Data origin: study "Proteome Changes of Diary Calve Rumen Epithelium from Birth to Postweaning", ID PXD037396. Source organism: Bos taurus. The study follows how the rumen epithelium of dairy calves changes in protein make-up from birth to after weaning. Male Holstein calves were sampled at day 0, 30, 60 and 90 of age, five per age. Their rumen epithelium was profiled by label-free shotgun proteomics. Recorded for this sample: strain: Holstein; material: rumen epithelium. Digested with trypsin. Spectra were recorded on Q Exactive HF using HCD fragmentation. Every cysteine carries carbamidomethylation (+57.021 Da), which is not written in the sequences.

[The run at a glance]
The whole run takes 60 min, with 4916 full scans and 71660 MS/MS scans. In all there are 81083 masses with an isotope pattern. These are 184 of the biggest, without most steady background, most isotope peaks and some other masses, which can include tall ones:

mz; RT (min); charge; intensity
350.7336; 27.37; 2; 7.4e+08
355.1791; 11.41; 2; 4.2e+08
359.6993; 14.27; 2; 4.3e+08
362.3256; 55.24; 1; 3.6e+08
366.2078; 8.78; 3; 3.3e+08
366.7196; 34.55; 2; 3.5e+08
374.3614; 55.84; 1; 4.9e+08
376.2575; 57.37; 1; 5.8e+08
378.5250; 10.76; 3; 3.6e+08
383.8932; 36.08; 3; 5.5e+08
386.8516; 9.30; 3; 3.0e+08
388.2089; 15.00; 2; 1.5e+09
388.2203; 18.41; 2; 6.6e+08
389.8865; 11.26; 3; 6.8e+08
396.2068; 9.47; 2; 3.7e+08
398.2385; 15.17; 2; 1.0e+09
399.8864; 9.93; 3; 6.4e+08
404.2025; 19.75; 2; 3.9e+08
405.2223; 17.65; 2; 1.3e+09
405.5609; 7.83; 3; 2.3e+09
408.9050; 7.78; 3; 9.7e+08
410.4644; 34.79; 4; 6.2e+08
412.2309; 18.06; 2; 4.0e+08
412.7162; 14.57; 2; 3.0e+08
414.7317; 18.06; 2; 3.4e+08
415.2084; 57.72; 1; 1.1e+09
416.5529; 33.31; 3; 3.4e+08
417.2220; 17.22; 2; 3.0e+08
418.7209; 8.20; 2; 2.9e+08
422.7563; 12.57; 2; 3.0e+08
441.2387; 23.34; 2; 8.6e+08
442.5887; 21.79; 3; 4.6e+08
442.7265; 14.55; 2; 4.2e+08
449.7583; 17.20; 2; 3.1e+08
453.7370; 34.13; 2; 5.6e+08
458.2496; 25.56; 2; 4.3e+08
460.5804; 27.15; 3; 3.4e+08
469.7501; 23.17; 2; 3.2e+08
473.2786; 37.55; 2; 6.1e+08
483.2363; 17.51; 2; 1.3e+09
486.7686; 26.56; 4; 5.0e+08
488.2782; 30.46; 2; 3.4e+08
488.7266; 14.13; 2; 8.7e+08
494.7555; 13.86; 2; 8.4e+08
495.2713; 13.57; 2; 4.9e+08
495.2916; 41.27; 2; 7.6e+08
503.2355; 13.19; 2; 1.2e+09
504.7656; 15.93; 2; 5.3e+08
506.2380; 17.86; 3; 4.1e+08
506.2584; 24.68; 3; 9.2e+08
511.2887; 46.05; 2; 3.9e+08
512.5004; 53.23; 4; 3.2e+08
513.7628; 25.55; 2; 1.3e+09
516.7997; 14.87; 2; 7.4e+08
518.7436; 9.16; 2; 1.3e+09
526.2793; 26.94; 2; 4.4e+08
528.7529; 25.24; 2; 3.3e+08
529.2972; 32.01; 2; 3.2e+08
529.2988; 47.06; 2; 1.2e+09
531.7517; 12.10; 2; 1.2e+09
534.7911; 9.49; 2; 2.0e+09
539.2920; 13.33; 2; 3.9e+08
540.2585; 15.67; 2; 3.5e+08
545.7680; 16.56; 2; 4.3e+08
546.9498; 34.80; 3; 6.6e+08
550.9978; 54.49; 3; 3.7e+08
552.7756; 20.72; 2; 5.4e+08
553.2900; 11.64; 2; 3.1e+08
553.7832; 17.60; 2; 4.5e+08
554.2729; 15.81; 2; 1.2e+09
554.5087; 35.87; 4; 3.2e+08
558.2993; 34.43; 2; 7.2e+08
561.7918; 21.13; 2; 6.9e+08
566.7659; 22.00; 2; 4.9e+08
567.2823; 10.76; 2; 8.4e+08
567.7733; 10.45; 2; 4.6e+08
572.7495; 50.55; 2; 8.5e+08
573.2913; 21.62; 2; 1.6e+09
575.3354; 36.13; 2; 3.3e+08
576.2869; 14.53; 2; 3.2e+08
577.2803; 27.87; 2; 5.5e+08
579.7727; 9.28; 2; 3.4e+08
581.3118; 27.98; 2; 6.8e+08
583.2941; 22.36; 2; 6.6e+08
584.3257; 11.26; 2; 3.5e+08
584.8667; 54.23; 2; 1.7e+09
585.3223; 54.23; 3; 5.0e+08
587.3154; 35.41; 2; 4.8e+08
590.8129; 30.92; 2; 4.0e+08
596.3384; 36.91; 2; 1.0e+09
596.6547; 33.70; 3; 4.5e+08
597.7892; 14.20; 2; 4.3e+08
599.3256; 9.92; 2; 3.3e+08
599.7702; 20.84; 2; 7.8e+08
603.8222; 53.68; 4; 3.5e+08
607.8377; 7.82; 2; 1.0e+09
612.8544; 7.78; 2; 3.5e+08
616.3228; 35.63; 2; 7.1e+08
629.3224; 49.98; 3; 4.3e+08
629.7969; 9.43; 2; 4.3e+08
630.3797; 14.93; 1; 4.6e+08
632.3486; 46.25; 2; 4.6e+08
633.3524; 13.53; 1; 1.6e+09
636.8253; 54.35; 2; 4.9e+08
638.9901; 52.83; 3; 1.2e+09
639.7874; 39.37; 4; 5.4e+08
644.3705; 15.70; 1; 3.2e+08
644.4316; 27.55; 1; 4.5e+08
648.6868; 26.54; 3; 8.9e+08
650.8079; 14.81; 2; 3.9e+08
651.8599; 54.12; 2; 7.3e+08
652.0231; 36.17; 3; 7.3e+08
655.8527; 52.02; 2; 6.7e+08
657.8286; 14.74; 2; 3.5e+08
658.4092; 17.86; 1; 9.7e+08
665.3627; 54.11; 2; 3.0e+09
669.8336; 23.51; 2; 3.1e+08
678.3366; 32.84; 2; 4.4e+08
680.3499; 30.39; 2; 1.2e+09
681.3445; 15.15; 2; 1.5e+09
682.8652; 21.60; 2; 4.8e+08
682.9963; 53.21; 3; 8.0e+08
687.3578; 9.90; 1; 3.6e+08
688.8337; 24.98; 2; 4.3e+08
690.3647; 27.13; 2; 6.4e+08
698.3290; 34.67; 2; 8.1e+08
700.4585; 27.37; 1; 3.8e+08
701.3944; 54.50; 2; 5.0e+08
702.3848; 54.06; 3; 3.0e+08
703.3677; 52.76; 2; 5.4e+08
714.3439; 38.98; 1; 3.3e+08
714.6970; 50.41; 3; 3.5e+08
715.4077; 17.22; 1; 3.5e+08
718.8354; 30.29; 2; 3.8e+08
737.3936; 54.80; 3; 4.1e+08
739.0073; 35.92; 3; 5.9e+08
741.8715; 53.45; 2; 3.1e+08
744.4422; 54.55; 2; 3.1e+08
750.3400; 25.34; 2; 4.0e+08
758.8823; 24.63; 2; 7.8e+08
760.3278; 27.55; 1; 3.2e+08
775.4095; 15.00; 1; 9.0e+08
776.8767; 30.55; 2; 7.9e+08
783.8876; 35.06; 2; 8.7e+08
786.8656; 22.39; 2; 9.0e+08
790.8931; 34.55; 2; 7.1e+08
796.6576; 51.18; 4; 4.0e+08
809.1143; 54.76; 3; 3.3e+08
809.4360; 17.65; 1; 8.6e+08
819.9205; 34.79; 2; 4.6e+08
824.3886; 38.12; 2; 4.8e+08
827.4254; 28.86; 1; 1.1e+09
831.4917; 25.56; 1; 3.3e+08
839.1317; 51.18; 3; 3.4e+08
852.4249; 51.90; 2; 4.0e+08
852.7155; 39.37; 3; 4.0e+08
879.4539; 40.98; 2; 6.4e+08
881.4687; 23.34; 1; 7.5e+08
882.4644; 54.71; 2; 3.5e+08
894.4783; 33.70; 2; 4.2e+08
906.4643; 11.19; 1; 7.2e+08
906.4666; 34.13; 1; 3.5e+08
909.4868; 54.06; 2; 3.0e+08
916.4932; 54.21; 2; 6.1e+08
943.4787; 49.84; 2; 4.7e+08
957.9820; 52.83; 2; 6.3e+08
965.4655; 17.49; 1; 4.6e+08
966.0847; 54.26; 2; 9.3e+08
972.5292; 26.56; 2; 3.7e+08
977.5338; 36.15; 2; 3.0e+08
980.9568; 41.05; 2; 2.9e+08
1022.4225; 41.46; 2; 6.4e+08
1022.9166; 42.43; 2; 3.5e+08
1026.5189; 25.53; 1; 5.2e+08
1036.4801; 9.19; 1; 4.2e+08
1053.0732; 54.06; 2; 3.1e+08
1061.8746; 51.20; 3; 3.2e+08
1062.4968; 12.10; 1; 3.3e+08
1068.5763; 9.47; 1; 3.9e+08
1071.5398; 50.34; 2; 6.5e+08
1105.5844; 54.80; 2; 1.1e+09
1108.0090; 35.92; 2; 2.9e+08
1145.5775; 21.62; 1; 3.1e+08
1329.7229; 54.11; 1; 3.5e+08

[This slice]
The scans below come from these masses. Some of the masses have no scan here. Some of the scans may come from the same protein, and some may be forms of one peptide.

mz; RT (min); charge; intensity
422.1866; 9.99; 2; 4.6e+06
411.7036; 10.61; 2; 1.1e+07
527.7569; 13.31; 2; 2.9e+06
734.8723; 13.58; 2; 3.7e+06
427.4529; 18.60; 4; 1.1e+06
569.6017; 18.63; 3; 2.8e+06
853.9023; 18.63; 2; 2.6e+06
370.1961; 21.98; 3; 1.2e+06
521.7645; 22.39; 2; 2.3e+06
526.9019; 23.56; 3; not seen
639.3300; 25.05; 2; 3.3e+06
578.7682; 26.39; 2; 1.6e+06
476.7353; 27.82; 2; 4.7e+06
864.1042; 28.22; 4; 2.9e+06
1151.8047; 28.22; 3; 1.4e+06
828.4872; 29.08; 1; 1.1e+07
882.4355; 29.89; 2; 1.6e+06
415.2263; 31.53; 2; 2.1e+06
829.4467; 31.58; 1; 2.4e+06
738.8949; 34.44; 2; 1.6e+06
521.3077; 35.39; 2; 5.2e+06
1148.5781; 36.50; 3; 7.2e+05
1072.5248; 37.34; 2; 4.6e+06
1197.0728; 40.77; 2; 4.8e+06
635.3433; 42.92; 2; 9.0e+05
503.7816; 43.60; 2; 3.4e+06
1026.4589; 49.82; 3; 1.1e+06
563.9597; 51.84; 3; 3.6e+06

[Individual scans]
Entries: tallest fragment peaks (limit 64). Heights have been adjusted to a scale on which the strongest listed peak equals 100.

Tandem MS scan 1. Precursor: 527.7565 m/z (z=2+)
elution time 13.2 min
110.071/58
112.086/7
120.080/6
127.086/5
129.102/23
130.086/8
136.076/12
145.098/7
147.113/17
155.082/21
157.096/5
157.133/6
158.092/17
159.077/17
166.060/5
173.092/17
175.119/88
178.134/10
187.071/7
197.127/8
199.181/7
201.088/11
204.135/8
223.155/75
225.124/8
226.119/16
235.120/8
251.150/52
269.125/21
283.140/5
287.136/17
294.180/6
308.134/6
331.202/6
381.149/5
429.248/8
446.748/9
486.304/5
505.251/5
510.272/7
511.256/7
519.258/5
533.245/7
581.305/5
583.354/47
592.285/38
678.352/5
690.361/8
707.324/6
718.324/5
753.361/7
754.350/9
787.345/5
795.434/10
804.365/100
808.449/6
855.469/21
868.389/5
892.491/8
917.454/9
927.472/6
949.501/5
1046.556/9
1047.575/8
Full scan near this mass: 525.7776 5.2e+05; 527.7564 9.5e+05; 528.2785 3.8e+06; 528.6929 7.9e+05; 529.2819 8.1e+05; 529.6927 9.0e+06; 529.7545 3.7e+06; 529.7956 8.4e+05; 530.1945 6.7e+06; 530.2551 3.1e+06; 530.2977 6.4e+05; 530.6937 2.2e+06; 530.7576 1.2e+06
Top hit: HLPDGSICR, high, 99%
Peak assignments:
imm(H): 110.071
imm(R-NH3): 112.086
y1-NH3: 158.092
y1: 175.119
a2: 223.155
b2: 251.150
y5: 592.285
y6: 707.324
y7-NH3: 787.345
y7: 804.365
y8: 917.454

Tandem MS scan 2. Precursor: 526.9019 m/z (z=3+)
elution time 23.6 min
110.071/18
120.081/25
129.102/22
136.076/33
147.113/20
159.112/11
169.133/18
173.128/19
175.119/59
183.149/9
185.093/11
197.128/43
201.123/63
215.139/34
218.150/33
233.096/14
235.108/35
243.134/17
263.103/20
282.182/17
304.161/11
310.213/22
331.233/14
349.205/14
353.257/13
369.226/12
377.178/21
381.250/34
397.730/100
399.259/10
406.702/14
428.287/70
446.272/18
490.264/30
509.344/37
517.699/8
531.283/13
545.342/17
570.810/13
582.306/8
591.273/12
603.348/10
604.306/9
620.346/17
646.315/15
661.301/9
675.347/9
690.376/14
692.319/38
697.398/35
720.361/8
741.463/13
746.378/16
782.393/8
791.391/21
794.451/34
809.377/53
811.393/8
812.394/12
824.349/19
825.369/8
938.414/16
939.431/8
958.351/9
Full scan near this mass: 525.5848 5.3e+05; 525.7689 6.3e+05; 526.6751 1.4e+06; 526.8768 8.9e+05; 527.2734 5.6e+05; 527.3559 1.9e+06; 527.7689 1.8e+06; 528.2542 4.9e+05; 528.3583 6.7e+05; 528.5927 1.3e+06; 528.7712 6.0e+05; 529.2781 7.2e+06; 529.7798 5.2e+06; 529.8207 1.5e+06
Top hit: N[Deamidated]GQHYCGASLISDR, medium, 80%
Peak assignments:
imm(H): 110.071
imm(Y): 136.076
y1: 175.119
y3: 377.178
y4: 490.264
y5: 603.348
y6: 690.376
b9-H2O: 958.351

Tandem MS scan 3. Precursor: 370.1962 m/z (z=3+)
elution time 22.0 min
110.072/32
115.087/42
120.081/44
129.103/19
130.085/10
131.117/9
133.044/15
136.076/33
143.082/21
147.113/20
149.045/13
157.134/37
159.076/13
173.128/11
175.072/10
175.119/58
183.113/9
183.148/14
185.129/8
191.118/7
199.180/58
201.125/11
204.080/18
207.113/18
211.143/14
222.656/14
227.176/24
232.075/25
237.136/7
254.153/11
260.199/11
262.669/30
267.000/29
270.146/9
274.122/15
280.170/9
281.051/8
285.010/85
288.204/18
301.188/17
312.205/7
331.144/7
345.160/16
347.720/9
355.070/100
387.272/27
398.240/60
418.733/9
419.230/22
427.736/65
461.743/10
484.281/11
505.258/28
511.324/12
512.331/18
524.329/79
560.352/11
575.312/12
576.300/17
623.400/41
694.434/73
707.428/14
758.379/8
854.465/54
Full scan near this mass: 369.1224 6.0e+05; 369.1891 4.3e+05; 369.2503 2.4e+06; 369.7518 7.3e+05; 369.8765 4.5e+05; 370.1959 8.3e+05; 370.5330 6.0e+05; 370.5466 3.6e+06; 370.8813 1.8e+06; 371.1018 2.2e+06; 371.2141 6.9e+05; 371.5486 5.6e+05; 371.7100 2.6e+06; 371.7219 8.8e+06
Top hit: VSFTDDIRR, fairly high, 90%
Peak assignments:
imm(F): 120.081
y1: 175.119
y3^2: 222.656
y4^2: 280.170
y7^2: 461.743
y8^2: 505.258
y6-NH3: 758.379
Probable co-eluting peptide: AALCAVHVIR (3+, m/z 370.55): b2 143.082, y2 288.204, y3 387.272, y4 524.329, y5 623.400, y6 694.434, y7 854.465

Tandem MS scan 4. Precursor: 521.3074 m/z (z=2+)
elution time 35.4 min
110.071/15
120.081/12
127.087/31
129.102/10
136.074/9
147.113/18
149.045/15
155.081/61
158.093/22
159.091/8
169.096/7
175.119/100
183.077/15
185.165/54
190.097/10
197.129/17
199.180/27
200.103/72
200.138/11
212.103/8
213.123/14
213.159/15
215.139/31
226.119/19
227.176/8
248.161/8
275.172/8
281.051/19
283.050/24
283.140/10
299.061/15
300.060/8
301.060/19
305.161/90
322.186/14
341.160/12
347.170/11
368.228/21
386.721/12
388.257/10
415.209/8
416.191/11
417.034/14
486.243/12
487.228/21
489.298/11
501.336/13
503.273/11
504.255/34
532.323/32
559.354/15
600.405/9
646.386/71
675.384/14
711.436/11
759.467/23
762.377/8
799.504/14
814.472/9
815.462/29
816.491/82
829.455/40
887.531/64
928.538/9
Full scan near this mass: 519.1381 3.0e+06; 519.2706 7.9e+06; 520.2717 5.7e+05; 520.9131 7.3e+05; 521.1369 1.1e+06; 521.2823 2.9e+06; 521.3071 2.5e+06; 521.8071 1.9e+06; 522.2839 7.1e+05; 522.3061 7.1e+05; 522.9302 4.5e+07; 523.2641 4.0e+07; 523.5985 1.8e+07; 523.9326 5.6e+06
Top hit: GPAGLSSALLR, high, 99%
Peak assignments:
a2: 127.087
b2: 155.081
y1-NH3: 158.093
y1: 175.119
b3: 226.119
b4: 283.140
y5: 559.354
y6: 646.386
y7: 759.467
y8: 816.491
y9: 887.531

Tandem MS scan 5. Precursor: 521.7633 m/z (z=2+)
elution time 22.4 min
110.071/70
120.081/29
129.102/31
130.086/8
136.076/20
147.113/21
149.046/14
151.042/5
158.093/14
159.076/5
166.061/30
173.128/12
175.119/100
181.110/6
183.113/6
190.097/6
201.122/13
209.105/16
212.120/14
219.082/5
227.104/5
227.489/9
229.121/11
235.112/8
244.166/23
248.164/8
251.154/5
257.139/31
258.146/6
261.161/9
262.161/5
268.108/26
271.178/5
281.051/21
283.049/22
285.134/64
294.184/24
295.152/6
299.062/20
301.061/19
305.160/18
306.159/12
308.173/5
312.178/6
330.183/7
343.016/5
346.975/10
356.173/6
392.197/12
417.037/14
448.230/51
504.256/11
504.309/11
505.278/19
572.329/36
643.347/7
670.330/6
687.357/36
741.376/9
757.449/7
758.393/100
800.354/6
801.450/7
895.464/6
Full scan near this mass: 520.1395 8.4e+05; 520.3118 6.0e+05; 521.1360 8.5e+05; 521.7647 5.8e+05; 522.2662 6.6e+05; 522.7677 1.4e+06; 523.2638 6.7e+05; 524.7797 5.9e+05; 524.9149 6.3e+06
Top hit: FHADFLHR, high, 99%
Peak assignments:
imm(H): 110.071
imm(F): 120.081
y1-NH3: 158.093
y1: 175.119
internal HA-CO: 181.110
internal HA: 209.105
a2: 257.139
internal FL: 261.161
b2: 285.134
y2-NH3: 295.152
y2: 312.178
b3: 356.173
y7^2: 448.230
y4: 572.329
y5-NH3: 670.330
y5: 687.357
y6-NH3: 741.376
y6: 758.393
y7: 895.464

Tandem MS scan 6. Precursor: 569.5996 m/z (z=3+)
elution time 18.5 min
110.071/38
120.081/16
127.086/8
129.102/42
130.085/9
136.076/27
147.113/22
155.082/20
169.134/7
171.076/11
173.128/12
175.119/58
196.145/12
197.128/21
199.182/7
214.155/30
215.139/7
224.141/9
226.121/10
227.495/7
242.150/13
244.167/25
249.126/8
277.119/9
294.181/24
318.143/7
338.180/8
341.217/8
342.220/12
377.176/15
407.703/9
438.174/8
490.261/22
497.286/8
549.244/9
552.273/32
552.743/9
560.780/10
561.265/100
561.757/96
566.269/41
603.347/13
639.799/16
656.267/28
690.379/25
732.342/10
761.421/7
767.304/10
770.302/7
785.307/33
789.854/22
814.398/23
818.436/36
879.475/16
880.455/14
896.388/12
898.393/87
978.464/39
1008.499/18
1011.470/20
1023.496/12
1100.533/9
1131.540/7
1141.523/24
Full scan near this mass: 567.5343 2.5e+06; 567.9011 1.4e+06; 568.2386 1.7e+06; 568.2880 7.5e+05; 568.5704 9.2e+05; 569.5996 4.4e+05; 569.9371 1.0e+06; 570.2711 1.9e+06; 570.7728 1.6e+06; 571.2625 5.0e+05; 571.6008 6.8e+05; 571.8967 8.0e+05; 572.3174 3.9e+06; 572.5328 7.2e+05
Top hit: KN[Deamidated]GQHYCGASLISDR, high, 98%
Peak assignments:
imm(H): 110.071
imm(Y): 136.076
y1: 175.119
b2-H2O: 226.121
y3: 377.176
internal N[Deamidated]GQH: 438.174
y4: 490.261
b5-NH3: 549.244
b5: 566.269
y5: 603.347
y11^2: 639.799
y6: 690.379
y13^2: 732.342
y7: 761.421
y14^2: 789.854
y8: 818.436
y9: 978.464
y10: 1141.523

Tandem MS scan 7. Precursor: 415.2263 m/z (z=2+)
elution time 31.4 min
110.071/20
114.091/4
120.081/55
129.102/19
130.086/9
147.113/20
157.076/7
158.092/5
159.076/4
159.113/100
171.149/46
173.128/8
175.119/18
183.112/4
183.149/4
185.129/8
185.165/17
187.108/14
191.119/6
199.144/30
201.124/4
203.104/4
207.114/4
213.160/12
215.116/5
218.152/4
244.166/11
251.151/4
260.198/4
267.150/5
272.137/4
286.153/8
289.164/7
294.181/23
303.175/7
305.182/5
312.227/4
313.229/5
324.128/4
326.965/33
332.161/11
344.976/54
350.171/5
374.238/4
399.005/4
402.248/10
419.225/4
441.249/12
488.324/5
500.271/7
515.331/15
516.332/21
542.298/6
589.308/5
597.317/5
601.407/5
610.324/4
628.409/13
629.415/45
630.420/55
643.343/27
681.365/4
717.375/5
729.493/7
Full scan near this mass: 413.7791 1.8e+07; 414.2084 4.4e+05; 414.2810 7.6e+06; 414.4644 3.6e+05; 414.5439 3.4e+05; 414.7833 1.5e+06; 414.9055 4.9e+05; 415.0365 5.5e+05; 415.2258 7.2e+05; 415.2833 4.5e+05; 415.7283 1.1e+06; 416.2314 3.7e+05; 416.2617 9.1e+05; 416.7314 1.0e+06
Top hit: SVTTFFK, high, 98%
Peak assignments:
imm(F): 120.081
y1-H2O: 129.102
y1-NH3: 130.086
y1: 147.113
a2: 159.113
b2: 187.108
y2: 294.181
internal TTF-H2O: 332.161
internal TTF: 350.171
y3: 441.249
y4: 542.298
y5: 643.343

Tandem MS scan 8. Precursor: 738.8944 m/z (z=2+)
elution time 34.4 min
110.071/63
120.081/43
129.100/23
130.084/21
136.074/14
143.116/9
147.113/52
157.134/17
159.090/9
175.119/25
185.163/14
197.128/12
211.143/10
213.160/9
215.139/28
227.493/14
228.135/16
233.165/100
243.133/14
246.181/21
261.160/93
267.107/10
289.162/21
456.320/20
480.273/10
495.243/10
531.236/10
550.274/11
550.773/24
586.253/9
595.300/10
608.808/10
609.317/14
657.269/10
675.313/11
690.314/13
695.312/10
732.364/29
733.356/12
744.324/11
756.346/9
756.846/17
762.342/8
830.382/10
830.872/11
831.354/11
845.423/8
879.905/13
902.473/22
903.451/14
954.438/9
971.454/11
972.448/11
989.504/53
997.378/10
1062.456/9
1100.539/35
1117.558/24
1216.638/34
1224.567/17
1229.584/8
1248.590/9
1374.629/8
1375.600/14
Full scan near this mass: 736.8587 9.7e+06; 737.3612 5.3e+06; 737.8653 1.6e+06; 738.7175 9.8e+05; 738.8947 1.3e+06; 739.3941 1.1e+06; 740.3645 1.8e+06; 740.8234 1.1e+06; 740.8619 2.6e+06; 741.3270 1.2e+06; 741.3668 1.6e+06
Top hit: FLVQSGIHDSFVK, high, 99%
Peak assignments:
imm(H): 110.071
imm(F): 120.081
y1-NH3: 130.084
y1: 147.113
internal LV-CO: 185.163
internal LV: 213.160
internal VQ: 228.135
a2: 233.165
y2: 246.181
b2: 261.160
y4: 480.273
y10-H2O^2: 550.274
y10-NH3^2: 550.773
y5: 595.300
y11^2: 608.808
y6: 732.364
y8: 902.473
y9: 989.504
y10-NH3: 1100.539
y10: 1117.558
y11: 1216.638

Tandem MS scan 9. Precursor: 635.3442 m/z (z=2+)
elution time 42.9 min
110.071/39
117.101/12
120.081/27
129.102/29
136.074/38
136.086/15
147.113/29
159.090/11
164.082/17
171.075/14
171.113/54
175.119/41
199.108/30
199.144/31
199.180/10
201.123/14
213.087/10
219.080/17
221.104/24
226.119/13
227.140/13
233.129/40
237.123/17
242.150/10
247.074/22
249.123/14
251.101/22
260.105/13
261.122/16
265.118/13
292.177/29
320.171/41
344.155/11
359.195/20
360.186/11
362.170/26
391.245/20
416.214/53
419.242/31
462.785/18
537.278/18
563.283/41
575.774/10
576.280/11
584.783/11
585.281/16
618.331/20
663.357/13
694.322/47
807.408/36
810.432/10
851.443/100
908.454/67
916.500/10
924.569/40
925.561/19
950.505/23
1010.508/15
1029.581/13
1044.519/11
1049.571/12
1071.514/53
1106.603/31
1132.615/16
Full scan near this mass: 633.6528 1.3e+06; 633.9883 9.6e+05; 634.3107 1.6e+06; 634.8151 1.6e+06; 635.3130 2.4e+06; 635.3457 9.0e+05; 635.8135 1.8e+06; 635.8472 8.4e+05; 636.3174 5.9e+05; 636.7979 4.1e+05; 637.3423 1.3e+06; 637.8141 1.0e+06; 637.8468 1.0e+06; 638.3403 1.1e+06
Top hit: no confident match
A peptide near this m/z would explain some peaks: TPYTIMFGPDK (2+, m/z 635.31): y1 147.113, b2 199.108, y3 359.195, b3 362.170, y4 416.214, y5 563.283, y6 694.322, y7 807.408, y8 908.454, y9 1071.514

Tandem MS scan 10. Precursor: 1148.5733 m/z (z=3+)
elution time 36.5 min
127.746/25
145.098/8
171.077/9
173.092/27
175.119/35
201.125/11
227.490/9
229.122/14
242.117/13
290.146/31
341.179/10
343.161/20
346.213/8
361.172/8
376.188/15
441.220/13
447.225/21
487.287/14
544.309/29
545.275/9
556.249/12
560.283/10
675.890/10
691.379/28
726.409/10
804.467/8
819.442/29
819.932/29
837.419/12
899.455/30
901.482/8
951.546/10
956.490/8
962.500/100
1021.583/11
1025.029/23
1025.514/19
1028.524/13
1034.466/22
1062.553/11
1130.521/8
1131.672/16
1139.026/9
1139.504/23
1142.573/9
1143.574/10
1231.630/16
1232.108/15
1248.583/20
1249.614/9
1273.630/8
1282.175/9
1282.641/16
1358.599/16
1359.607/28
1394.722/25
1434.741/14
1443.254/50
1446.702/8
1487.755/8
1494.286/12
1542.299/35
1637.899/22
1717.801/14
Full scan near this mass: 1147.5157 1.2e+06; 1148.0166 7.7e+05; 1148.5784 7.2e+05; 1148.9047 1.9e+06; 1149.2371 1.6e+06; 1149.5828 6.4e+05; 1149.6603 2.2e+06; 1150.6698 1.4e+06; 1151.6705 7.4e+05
Top hit: TASTPTPPQTGGGLEPQAN[Deamidated]GETPQVAVVVRPDDR, fairly high, 85%
Peak assignments:
a2: 145.098
b2: 173.092
y1: 175.119
b3-H2O: 242.117
y2: 290.146
b4-H2O: 343.161
b4: 361.172
y12^2: 675.890
y13^2: 726.409
y15^2: 819.442
y19^2: 1025.029
precursor-H2O^3: 1142.573
y24^2: 1231.630
b14-NH3: 1249.614
y25-NH3^2: 1273.630
y25^2: 1282.175
y27^2: 1394.722
y13-NH3: 1434.741
y28^2: 1443.254
y30^2: 1542.299
y15: 1637.899

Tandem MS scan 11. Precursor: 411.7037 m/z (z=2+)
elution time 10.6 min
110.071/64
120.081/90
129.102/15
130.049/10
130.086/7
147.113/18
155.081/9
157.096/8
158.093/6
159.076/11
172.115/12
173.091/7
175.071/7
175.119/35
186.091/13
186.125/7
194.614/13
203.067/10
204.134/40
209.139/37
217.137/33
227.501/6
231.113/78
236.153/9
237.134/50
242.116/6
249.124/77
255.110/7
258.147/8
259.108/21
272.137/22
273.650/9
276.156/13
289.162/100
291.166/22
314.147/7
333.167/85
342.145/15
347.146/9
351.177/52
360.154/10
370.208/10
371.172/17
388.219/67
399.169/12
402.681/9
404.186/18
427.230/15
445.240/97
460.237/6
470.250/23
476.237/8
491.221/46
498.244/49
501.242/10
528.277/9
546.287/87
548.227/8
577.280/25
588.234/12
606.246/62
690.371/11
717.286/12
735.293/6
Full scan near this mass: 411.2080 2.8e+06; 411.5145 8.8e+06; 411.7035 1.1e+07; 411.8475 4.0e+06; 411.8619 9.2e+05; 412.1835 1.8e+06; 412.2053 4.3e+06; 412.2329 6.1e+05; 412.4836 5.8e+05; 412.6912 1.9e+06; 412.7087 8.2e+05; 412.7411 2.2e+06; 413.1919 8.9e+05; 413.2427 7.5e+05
Top hit: EFTGPSGK, high, 99%
Peak assignments:
imm(F): 120.081
y1-H2O: 129.102
y1-NH3: 130.086
y1: 147.113
y2-H2O: 186.125
y4^2: 194.614
y2: 204.134
internal GPS: 242.116
a2: 249.124
b2-H2O: 259.108
y6^2: 273.650
y3: 291.166
b3-H2O: 360.154
y4-H2O: 370.208
y4: 388.219
y5-H2O: 427.230
y5: 445.240
y6-H2O: 528.277
y6: 546.287

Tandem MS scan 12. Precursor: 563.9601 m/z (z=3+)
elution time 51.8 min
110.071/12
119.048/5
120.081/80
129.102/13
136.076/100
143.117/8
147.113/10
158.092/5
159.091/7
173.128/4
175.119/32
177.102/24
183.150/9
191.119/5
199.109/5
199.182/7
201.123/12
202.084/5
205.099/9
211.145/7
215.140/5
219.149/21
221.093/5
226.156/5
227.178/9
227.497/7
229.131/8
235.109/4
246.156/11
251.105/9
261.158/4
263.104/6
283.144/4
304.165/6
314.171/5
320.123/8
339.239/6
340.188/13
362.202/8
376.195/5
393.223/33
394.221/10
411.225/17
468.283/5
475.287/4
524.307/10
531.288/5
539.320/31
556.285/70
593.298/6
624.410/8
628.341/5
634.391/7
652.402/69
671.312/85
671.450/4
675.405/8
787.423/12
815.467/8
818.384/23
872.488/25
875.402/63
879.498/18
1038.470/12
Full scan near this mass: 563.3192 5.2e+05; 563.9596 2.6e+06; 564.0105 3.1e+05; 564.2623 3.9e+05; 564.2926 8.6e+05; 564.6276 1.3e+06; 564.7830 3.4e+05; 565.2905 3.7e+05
Top hit: KPLEALYGFDYFAR, high, 99%
Peak assignments:
imm(F): 120.081
imm(Y): 136.076
y1-NH3: 158.092
y1: 175.119
internal GF-CO: 177.102
internal PL-CO: 183.150
internal GF: 205.099
internal PL: 211.145
internal YG: 221.093
b2: 226.156
y2-NH3: 229.131
internal FD-CO: 235.109
y2: 246.156
b5-H2O^2: 261.158
internal FD: 263.104
internal LEA: 314.171
internal GFD: 320.123
b3: 339.239
internal PLE: 340.188
y3-NH3: 376.195
y3: 393.223
internal PLEA: 411.225
b4: 468.283
internal PLEAL: 524.307
b5: 539.320
y4: 556.285
a6: 624.410
b6-H2O: 634.391
b6: 652.402
y5: 671.312
b7: 815.467
y6: 818.384
b8: 872.488
y7: 875.402
y8: 1038.470

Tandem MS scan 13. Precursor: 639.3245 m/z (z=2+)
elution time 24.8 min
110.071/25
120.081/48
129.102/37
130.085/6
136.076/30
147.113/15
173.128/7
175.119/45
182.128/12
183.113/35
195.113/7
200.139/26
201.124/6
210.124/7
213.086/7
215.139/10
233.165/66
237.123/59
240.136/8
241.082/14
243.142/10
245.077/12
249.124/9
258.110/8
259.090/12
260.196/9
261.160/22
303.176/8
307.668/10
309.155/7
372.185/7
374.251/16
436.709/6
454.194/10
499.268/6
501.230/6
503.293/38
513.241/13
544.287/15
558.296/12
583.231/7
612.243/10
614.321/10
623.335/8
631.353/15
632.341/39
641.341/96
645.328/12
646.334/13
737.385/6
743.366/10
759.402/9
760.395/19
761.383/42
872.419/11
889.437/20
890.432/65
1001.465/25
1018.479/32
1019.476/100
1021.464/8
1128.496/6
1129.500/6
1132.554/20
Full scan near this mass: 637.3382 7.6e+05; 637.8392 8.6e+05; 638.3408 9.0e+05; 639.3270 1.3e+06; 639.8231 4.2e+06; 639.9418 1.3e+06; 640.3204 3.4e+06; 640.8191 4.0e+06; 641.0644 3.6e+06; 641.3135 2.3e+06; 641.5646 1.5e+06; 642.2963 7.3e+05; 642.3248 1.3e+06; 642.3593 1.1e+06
Top hit: QMKEEQEKAR selected as M+1, fairly high, 90%; FIEELQQENK, very low, 10%
More than one sequence is compatible with the scan.
Peak assignments, taking the likeliest candidate:
y1: 175.119
y5-NH3^2: 307.668
y6-NH3^2: 372.185
y3: 374.251
y7-NH3^2: 436.709
y4: 503.293
y5-NH3: 614.321
y5: 631.353
y6-NH3: 743.366
y6: 760.395
y7-NH3: 872.419
y7: 889.437
y7 isotope: 890.432

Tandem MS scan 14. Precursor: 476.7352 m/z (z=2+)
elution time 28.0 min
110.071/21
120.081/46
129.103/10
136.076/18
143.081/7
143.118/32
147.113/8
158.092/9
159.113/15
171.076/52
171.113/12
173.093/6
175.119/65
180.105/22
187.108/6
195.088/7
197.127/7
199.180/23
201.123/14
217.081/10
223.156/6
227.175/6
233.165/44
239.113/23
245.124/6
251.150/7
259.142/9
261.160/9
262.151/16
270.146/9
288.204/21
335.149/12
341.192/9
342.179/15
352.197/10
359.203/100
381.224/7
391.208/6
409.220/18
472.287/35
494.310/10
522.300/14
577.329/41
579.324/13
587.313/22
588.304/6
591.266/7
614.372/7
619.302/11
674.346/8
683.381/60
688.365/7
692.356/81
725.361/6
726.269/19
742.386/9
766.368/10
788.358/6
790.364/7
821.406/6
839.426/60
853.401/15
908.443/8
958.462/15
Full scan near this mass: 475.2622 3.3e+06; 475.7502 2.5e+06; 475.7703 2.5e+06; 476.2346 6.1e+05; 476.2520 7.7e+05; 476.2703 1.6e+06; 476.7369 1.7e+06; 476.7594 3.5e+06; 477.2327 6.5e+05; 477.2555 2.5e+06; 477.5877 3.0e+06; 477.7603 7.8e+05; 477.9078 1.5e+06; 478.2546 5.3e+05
Top hit: VSFTDDIR, fairly high, 85%
Peak assignments:
imm(F): 120.081
y1-NH3: 158.092
a2: 159.113
y1: 175.119
b2: 187.108
y2: 288.204
y5: 619.302
y6: 766.368
y7: 853.401

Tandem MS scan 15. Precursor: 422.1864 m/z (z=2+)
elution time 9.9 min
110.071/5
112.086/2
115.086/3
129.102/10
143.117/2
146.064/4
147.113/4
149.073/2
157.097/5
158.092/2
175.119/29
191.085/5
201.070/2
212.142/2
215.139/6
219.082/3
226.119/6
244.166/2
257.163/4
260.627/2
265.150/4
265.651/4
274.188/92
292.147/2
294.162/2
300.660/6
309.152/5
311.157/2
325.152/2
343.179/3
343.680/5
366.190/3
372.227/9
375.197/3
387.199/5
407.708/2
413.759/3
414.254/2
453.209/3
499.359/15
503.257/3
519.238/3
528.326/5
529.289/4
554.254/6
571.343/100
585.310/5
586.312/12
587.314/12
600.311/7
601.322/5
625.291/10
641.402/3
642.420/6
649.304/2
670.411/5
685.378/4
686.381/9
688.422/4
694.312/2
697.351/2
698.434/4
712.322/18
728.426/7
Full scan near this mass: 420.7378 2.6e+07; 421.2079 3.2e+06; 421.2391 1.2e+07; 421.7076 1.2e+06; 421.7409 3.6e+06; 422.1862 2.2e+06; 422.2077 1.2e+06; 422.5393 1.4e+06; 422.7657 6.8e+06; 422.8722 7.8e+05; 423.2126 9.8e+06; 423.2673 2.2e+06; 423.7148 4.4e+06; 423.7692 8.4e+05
Top hit: MSATYDR, high, 98%
Peak assignments:
imm(R-NH3): 112.086
y1-NH3: 158.092
y1: 175.119
a2: 191.085
b2-H2O: 201.070
b2: 219.082
y3: 453.209
y4: 554.254
y5: 625.291
y6-H2O: 694.312
y6: 712.322

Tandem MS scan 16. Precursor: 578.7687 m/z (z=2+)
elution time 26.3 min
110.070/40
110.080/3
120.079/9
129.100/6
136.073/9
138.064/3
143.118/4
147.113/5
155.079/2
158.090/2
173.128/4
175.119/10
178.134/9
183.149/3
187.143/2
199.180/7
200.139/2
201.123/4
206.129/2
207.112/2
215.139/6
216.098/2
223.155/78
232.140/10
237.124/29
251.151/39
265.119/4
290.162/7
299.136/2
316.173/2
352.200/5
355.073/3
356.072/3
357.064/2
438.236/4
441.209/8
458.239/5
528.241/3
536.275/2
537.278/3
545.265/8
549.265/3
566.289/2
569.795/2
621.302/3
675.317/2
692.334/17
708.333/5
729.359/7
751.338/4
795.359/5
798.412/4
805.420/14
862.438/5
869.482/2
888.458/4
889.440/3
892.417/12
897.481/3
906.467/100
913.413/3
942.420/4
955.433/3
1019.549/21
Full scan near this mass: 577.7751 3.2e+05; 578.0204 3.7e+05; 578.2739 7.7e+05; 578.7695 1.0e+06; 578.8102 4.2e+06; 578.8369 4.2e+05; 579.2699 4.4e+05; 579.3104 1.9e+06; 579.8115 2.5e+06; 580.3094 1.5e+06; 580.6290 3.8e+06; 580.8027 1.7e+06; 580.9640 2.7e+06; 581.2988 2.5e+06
Top hit: TYYYQGSFK, high, 99%
Peak assignments:
imm(F): 120.079
imm(Y): 136.073
y1: 147.113
a2: 237.124
b2: 265.119
y4: 438.236
y8^2: 528.241
y5-NH3: 549.265
y5: 566.289
y6: 729.359
y7: 892.417

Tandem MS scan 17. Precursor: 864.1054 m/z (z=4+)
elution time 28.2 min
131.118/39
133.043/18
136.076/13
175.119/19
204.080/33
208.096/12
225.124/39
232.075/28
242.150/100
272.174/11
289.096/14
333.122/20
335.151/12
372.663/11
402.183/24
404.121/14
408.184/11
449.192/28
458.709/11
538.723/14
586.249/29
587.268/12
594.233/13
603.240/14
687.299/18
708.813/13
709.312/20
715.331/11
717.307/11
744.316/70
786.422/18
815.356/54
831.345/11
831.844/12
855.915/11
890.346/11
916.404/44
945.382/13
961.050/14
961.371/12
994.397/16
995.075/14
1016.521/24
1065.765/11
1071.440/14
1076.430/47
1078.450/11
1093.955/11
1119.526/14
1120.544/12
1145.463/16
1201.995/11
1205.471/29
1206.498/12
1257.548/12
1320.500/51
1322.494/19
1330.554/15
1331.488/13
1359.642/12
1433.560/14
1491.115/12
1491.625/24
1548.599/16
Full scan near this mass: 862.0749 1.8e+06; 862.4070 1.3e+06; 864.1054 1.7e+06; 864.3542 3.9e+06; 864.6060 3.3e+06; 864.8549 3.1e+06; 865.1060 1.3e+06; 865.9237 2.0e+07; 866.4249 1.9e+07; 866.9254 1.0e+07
Top hit: IQCATGYEQSEHNVCQDIDECTAGTHNCR, high, 99%
Peak assignments:
imm(C(cam)): 133.043
imm(Y): 136.076
y1: 175.119
internal CA-CO: 204.080
b2-NH3: 225.124
internal CA: 232.075
b2: 242.150
internal QC: 289.096
internal CAT: 333.122
y2: 335.151
y6^2: 372.663
b3: 402.183
internal CQD: 404.121
y7^2: 408.184
y3: 449.192
y8^2: 458.709
y9^2: 538.723
y4: 586.249
y10-H2O^2: 594.233
y10^2: 603.240
y5: 687.299
y12^2: 717.307
y6: 744.316
y7: 815.356
y8: 916.404
y25^3: 994.397
y27^3: 1071.440
y9: 1076.430
y18^2: 1093.955
y20^2: 1201.995
y10: 1205.471
y11: 1320.500
y22^2: 1330.554
y25^2: 1491.115
y25^2 isotope: 1491.625
y13: 1548.599

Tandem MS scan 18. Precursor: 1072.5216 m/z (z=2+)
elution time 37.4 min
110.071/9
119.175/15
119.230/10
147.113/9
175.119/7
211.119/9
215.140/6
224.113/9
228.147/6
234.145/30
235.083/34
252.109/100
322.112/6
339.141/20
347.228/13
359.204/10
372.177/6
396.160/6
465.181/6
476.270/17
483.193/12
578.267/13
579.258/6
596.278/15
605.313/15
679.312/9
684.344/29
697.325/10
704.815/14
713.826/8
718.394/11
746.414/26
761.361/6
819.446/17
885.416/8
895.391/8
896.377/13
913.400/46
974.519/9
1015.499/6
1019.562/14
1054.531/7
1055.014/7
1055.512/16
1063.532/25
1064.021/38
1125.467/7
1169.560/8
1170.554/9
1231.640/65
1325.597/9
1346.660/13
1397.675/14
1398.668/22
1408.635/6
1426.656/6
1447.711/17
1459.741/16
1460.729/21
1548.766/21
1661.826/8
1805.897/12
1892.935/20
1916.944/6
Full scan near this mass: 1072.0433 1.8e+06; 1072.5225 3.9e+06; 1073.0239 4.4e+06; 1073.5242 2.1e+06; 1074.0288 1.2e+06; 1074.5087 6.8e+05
Top hit: NHSGSLTTDPDSLTLEEISK, high, 99%
Peak assignments:
imm(H): 110.071
y1: 147.113
internal LT: 215.140
a2: 224.113
y2: 234.145
b2-NH3: 235.083
b2: 252.109
b3-NH3: 322.112
b3: 339.141
y3: 347.228
internal LEE: 372.177
b4: 396.160
b5-H2O: 465.181
y4: 476.270
b5: 483.193
b6-H2O: 578.267
b6: 596.278
y5: 605.313
b7-H2O: 679.312
b7: 697.325
b14-H2O^2: 704.815
b14^2: 713.826
y6: 718.394
b15-H2O^2: 761.361
y7: 819.446
b9-H2O: 895.391
b9-NH3: 896.377
b9: 913.400
y19^2: 1015.499
y9: 1019.562
y11: 1231.640
b13: 1325.597
y12: 1346.660
b14-H2O: 1408.635
y13: 1447.711
y14: 1548.766
y17: 1805.897
y18: 1892.935
Probable co-eluting peptide: ARPFPDGLAEDIDKGEVSAR (2+, m/z 1072.04): y1 175.119, b2 228.147, b6 684.344, y7 746.414, y9 974.519, b10 1054.531, b11 1169.560, b13 1397.675, y14 1459.741

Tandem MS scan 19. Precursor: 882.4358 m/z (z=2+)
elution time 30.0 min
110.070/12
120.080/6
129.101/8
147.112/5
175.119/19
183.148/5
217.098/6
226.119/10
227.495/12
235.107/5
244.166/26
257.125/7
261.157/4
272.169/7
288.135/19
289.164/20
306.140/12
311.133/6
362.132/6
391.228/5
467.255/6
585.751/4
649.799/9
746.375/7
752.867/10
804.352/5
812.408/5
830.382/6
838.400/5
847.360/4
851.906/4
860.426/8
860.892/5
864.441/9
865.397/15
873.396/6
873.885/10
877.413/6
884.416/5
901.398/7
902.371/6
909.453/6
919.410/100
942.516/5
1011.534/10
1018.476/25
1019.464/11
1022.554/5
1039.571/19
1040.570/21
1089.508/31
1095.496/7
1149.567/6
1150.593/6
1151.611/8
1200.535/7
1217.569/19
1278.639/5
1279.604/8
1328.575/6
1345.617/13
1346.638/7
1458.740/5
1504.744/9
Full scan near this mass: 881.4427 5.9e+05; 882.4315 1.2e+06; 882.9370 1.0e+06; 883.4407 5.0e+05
Top hit: FSALQQAVPTESTDNR, high, 99%
Peak assignments:
imm(F): 120.080
y1: 175.119
b2-H2O: 217.098
b2: 235.107
internal QQ: 257.125
b3-H2O: 288.135
y2: 289.164
b3: 306.140
b7: 746.375
y7-H2O: 804.352
y8-H2O: 901.398
y8-NH3: 902.371
y8: 919.410
b9: 942.516
y9: 1018.476
y10: 1089.508
y11-NH3: 1200.535
y11: 1217.569
y12: 1345.617
y13: 1458.740

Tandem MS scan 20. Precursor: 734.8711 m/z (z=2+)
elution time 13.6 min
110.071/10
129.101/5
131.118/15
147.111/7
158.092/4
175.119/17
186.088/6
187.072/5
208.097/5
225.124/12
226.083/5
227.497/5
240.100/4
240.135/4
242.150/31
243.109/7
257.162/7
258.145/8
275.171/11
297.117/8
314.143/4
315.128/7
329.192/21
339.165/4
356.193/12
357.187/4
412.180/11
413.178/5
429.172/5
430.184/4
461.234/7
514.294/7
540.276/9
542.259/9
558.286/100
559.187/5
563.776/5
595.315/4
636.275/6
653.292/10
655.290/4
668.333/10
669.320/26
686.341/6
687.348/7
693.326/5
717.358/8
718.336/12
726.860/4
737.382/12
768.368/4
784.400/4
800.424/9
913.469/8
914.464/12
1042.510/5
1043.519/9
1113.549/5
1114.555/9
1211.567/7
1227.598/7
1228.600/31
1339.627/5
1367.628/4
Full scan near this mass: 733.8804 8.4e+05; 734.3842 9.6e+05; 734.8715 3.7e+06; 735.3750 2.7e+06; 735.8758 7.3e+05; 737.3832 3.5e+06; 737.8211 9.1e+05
Top hit: IQNAENIQPGEQK, high, 99%
Peak assignments:
y1-H2O: 129.101
y1: 147.111
internal NA-CO: 158.092
internal NA: 186.088
internal GE: 187.072
b2-NH3: 225.124
b2: 242.150
internal QN: 243.109
y2-H2O: 257.162
y2-NH3: 258.145
y2: 275.171
internal NAE-H2O: 297.117
internal QNA: 314.143
internal NAE: 315.128
b3-NH3: 339.165
b3: 356.193
internal QPGE: 412.180
internal NAEN: 429.172
y4: 461.234
y5-H2O: 540.276
y5: 558.286
b6-NH3: 653.292
y6-H2O: 668.333
y6-NH3: 669.320
y6: 686.341
y8: 913.469
y9: 1042.510
y10: 1113.549
y11: 1227.598

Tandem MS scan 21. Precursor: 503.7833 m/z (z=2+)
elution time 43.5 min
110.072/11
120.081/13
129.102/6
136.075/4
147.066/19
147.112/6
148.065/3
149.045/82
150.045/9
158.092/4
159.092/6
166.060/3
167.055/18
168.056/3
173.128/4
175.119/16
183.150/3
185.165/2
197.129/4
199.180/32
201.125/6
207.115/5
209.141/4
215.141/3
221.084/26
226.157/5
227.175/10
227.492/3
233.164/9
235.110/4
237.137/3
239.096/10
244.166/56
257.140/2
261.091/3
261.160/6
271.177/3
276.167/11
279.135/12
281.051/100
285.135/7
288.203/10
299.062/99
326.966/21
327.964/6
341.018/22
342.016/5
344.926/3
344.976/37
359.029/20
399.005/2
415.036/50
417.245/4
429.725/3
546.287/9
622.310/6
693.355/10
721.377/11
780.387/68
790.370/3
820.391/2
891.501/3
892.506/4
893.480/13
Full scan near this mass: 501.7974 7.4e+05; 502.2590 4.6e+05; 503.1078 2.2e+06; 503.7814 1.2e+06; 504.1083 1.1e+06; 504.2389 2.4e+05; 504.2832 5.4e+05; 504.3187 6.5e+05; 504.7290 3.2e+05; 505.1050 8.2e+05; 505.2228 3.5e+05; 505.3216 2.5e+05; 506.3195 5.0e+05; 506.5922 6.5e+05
Top hit: LLSFEELR, high, 99%
Peak assignments:
imm(F): 120.081
y1-NH3: 158.092
y1: 175.119
a2: 199.180
b2: 227.175
y2-NH3: 271.177
y2: 288.203
y3: 417.245
y4: 546.287
y5: 693.355
y6: 780.387
y7: 893.480

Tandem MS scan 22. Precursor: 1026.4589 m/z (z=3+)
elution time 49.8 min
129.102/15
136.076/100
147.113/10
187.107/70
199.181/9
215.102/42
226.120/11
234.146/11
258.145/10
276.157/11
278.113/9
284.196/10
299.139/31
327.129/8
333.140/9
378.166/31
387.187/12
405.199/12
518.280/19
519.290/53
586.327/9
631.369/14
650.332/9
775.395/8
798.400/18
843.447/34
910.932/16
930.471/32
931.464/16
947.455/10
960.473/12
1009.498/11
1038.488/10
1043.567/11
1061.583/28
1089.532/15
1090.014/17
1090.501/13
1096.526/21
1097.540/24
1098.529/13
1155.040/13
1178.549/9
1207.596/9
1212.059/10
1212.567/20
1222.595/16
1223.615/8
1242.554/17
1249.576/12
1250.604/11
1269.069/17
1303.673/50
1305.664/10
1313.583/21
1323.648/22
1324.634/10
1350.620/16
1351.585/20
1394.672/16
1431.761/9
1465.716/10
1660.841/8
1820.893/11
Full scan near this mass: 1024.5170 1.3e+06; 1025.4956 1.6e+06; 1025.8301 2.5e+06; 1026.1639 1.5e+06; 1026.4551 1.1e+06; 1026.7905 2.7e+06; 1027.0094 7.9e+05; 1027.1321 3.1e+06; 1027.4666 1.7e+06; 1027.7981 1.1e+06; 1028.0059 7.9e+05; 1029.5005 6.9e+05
Top hit: DVYYNNMEEVCGGDKPYLSPDILEEK, high, 99%
Peak assignments:
y1-H2O: 129.102
imm(Y): 136.076
y1: 147.113
a2: 187.107
b2: 215.102
y2-H2O: 258.145
y2: 276.157
internal YN: 278.113
b3: 378.166
y3-H2O: 387.187
y3: 405.199
y4: 518.280
y5: 631.369
y7: 843.447
y16^2: 910.932
y8: 930.471
y17^2: 960.473
y9: 1043.567
y19^2: 1089.532
y20^2: 1155.040
y21^2: 1212.059
y21^2 isotope: 1212.567
y22^2: 1269.069
y11: 1303.673
y23^2: 1350.620
y12: 1431.761
y15: 1660.841
y16: 1820.893
Probable co-eluting peptide: VITNQYNNPAGLYSSENISSFNNALESK (3+, m/z 1025.50): y2 234.146, y7 775.395, b8 947.455, y9 1009.498, y10 1096.526, y12 1323.648

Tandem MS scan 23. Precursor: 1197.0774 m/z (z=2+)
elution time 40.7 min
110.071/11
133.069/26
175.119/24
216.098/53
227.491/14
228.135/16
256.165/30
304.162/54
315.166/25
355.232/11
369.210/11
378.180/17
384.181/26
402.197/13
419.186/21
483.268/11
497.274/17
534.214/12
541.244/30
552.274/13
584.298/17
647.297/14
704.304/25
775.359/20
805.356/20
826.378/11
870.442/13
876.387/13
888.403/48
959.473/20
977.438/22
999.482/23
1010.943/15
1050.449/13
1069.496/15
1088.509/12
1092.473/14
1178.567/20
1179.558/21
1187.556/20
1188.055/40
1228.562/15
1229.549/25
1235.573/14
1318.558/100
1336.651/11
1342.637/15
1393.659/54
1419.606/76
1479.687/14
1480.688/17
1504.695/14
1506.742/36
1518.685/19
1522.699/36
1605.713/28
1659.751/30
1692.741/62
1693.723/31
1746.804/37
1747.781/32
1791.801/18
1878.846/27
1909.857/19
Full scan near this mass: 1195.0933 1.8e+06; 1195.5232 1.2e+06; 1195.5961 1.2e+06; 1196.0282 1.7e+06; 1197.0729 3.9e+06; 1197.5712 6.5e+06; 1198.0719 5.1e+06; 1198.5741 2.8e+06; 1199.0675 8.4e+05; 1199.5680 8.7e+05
Top hit: SQVSLSVSSVTPEDTATYYCAK, fairly high, 90%
Peak assignments:
b2: 216.098
internal QV: 228.135
b3: 315.166
y3: 378.180
b4: 402.197
b5-H2O: 497.274
y4: 541.244
b6-H2O: 584.298
y5: 704.304
y6: 805.356
y7: 876.387
y8: 977.438
y9: 1092.473
precursor-H2O^2: 1188.055
y11: 1318.558
y12: 1419.606
y13: 1518.685
y14: 1605.713
y15: 1692.741
y16: 1791.801
y17: 1878.846
Probable co-eluting peptide: VGVVQYSHEGTFEAIQLDDER (2+, m/z 1196.57): y1 175.119, b3 256.165, y2 304.162, b4 355.232, y3 419.186, y4 534.214, y5 647.297, y6 775.359, b8 870.442, y8 959.473, b9 999.482, y12 1393.659, b14 1504.695, y13 1522.699, y14 1659.751, y16 1909.857

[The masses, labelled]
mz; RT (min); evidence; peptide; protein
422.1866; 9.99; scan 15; MSATYDR; TMPRSS11BNL
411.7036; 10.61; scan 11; EFTGPSGK; a variant or close relative of METTL7A
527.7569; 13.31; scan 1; HLPDGSICR; BPHL
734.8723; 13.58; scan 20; IQNAENIQPGEQK; EIF4G1
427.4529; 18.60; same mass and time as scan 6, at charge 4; KN[Deamidated]GQHYCGASLISDR; TMPRSS11BNL
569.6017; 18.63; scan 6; KN[Deamidated]GQHYCGASLISDR; TMPRSS11BNL
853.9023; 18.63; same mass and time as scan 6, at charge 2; KN[Deamidated]GQHYCGASLISDR; TMPRSS11BNL
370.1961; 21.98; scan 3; VSFTDDIRR; TMPRSS11A
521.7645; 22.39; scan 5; FHADFLHR; BPHL
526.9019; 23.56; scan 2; N[Deamidated]GQHYCGASLISDR (uncertain); TMPRSS11BNL, if the peptide is right
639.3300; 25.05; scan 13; QMKEEQEKAR selected as M+1; -
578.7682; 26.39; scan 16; TYYYQGSFK; TMPRSS11BNL
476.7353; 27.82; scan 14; VSFTDDIR; TMPRSS11A
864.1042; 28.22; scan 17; IQCATGYEQSEHNVCQDIDECTAGTHNCR; EFEMP1
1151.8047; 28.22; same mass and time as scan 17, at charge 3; IQCATGYEQSEHNVCQDIDECTAGTHNCR; EFEMP1
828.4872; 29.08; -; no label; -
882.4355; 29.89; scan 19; FSALQQAVPTESTDNR; EIF4G1
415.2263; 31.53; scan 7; SVTTFFK; EIF4G1
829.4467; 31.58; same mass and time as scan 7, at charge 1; SVTTFFK; EIF4G1
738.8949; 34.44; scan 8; FLVQSGIHDSFVK; ALDH5A1
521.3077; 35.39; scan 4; GPAGLSSALLR; ALDH5A1
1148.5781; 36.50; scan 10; TASTPTPPQTGGGLEPQAN[Deamidated]GETPQVAVVVRPDDR; EIF4G1
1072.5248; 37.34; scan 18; NHSGSLTTDPDSLTLEEISK; TMPRSS11BNL
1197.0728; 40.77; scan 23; SQVSLSVSSVTPEDTATYYCAK; Ig-like domain-containing protein (G3N188)
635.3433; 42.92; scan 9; no label; -
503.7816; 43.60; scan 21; LLSFEELR; EIF4G1
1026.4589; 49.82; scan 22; DVYYNNMEEVCGGDKPYLSPDILEEK; ATL3
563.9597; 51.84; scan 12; KPLEALYGFDYFAR; BPHL

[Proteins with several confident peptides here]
- Scans 1, 5 and 12: 3 peptides of Biphenyl hydrolase like (BPHL, F1MFG7). These scans cover residues 203-216, 230-238 and 262-269 of its 303 residues.
- Scans 3 and 14: 2 peptides of Transmembrane protease serine (TMPRSS11A, E1BQ07). These scans cover residues 282-290 of its 418 residues.
- Scans 4 and 8: 2 peptides of Succinate-semialdehyde dehydrogenase (ALDH5A1, A0AAA9TXM1). These scans cover residues 41-51 and 337-349 of its 526 residues.
- Scans 6, 15, 16 and 18: 4 peptides of Transmembrane protease serine (TMPRSS11BNL, A0A3Q1MRJ0). These scans cover residues 45-53, 142-161, 178-184 and 204-218 of its 416 residues. Scan 2 may belong here too.
- Scans 7, 10, 19, 20 and 21: 5 peptides of Eukaryotic translation initiation factor 4 gamma 1 (EIF4G1, F1MX04). These scans cover residues 209-242, 588-600, 1130-1145, 1444-1451 and 1588-1594 of its 1607 residues.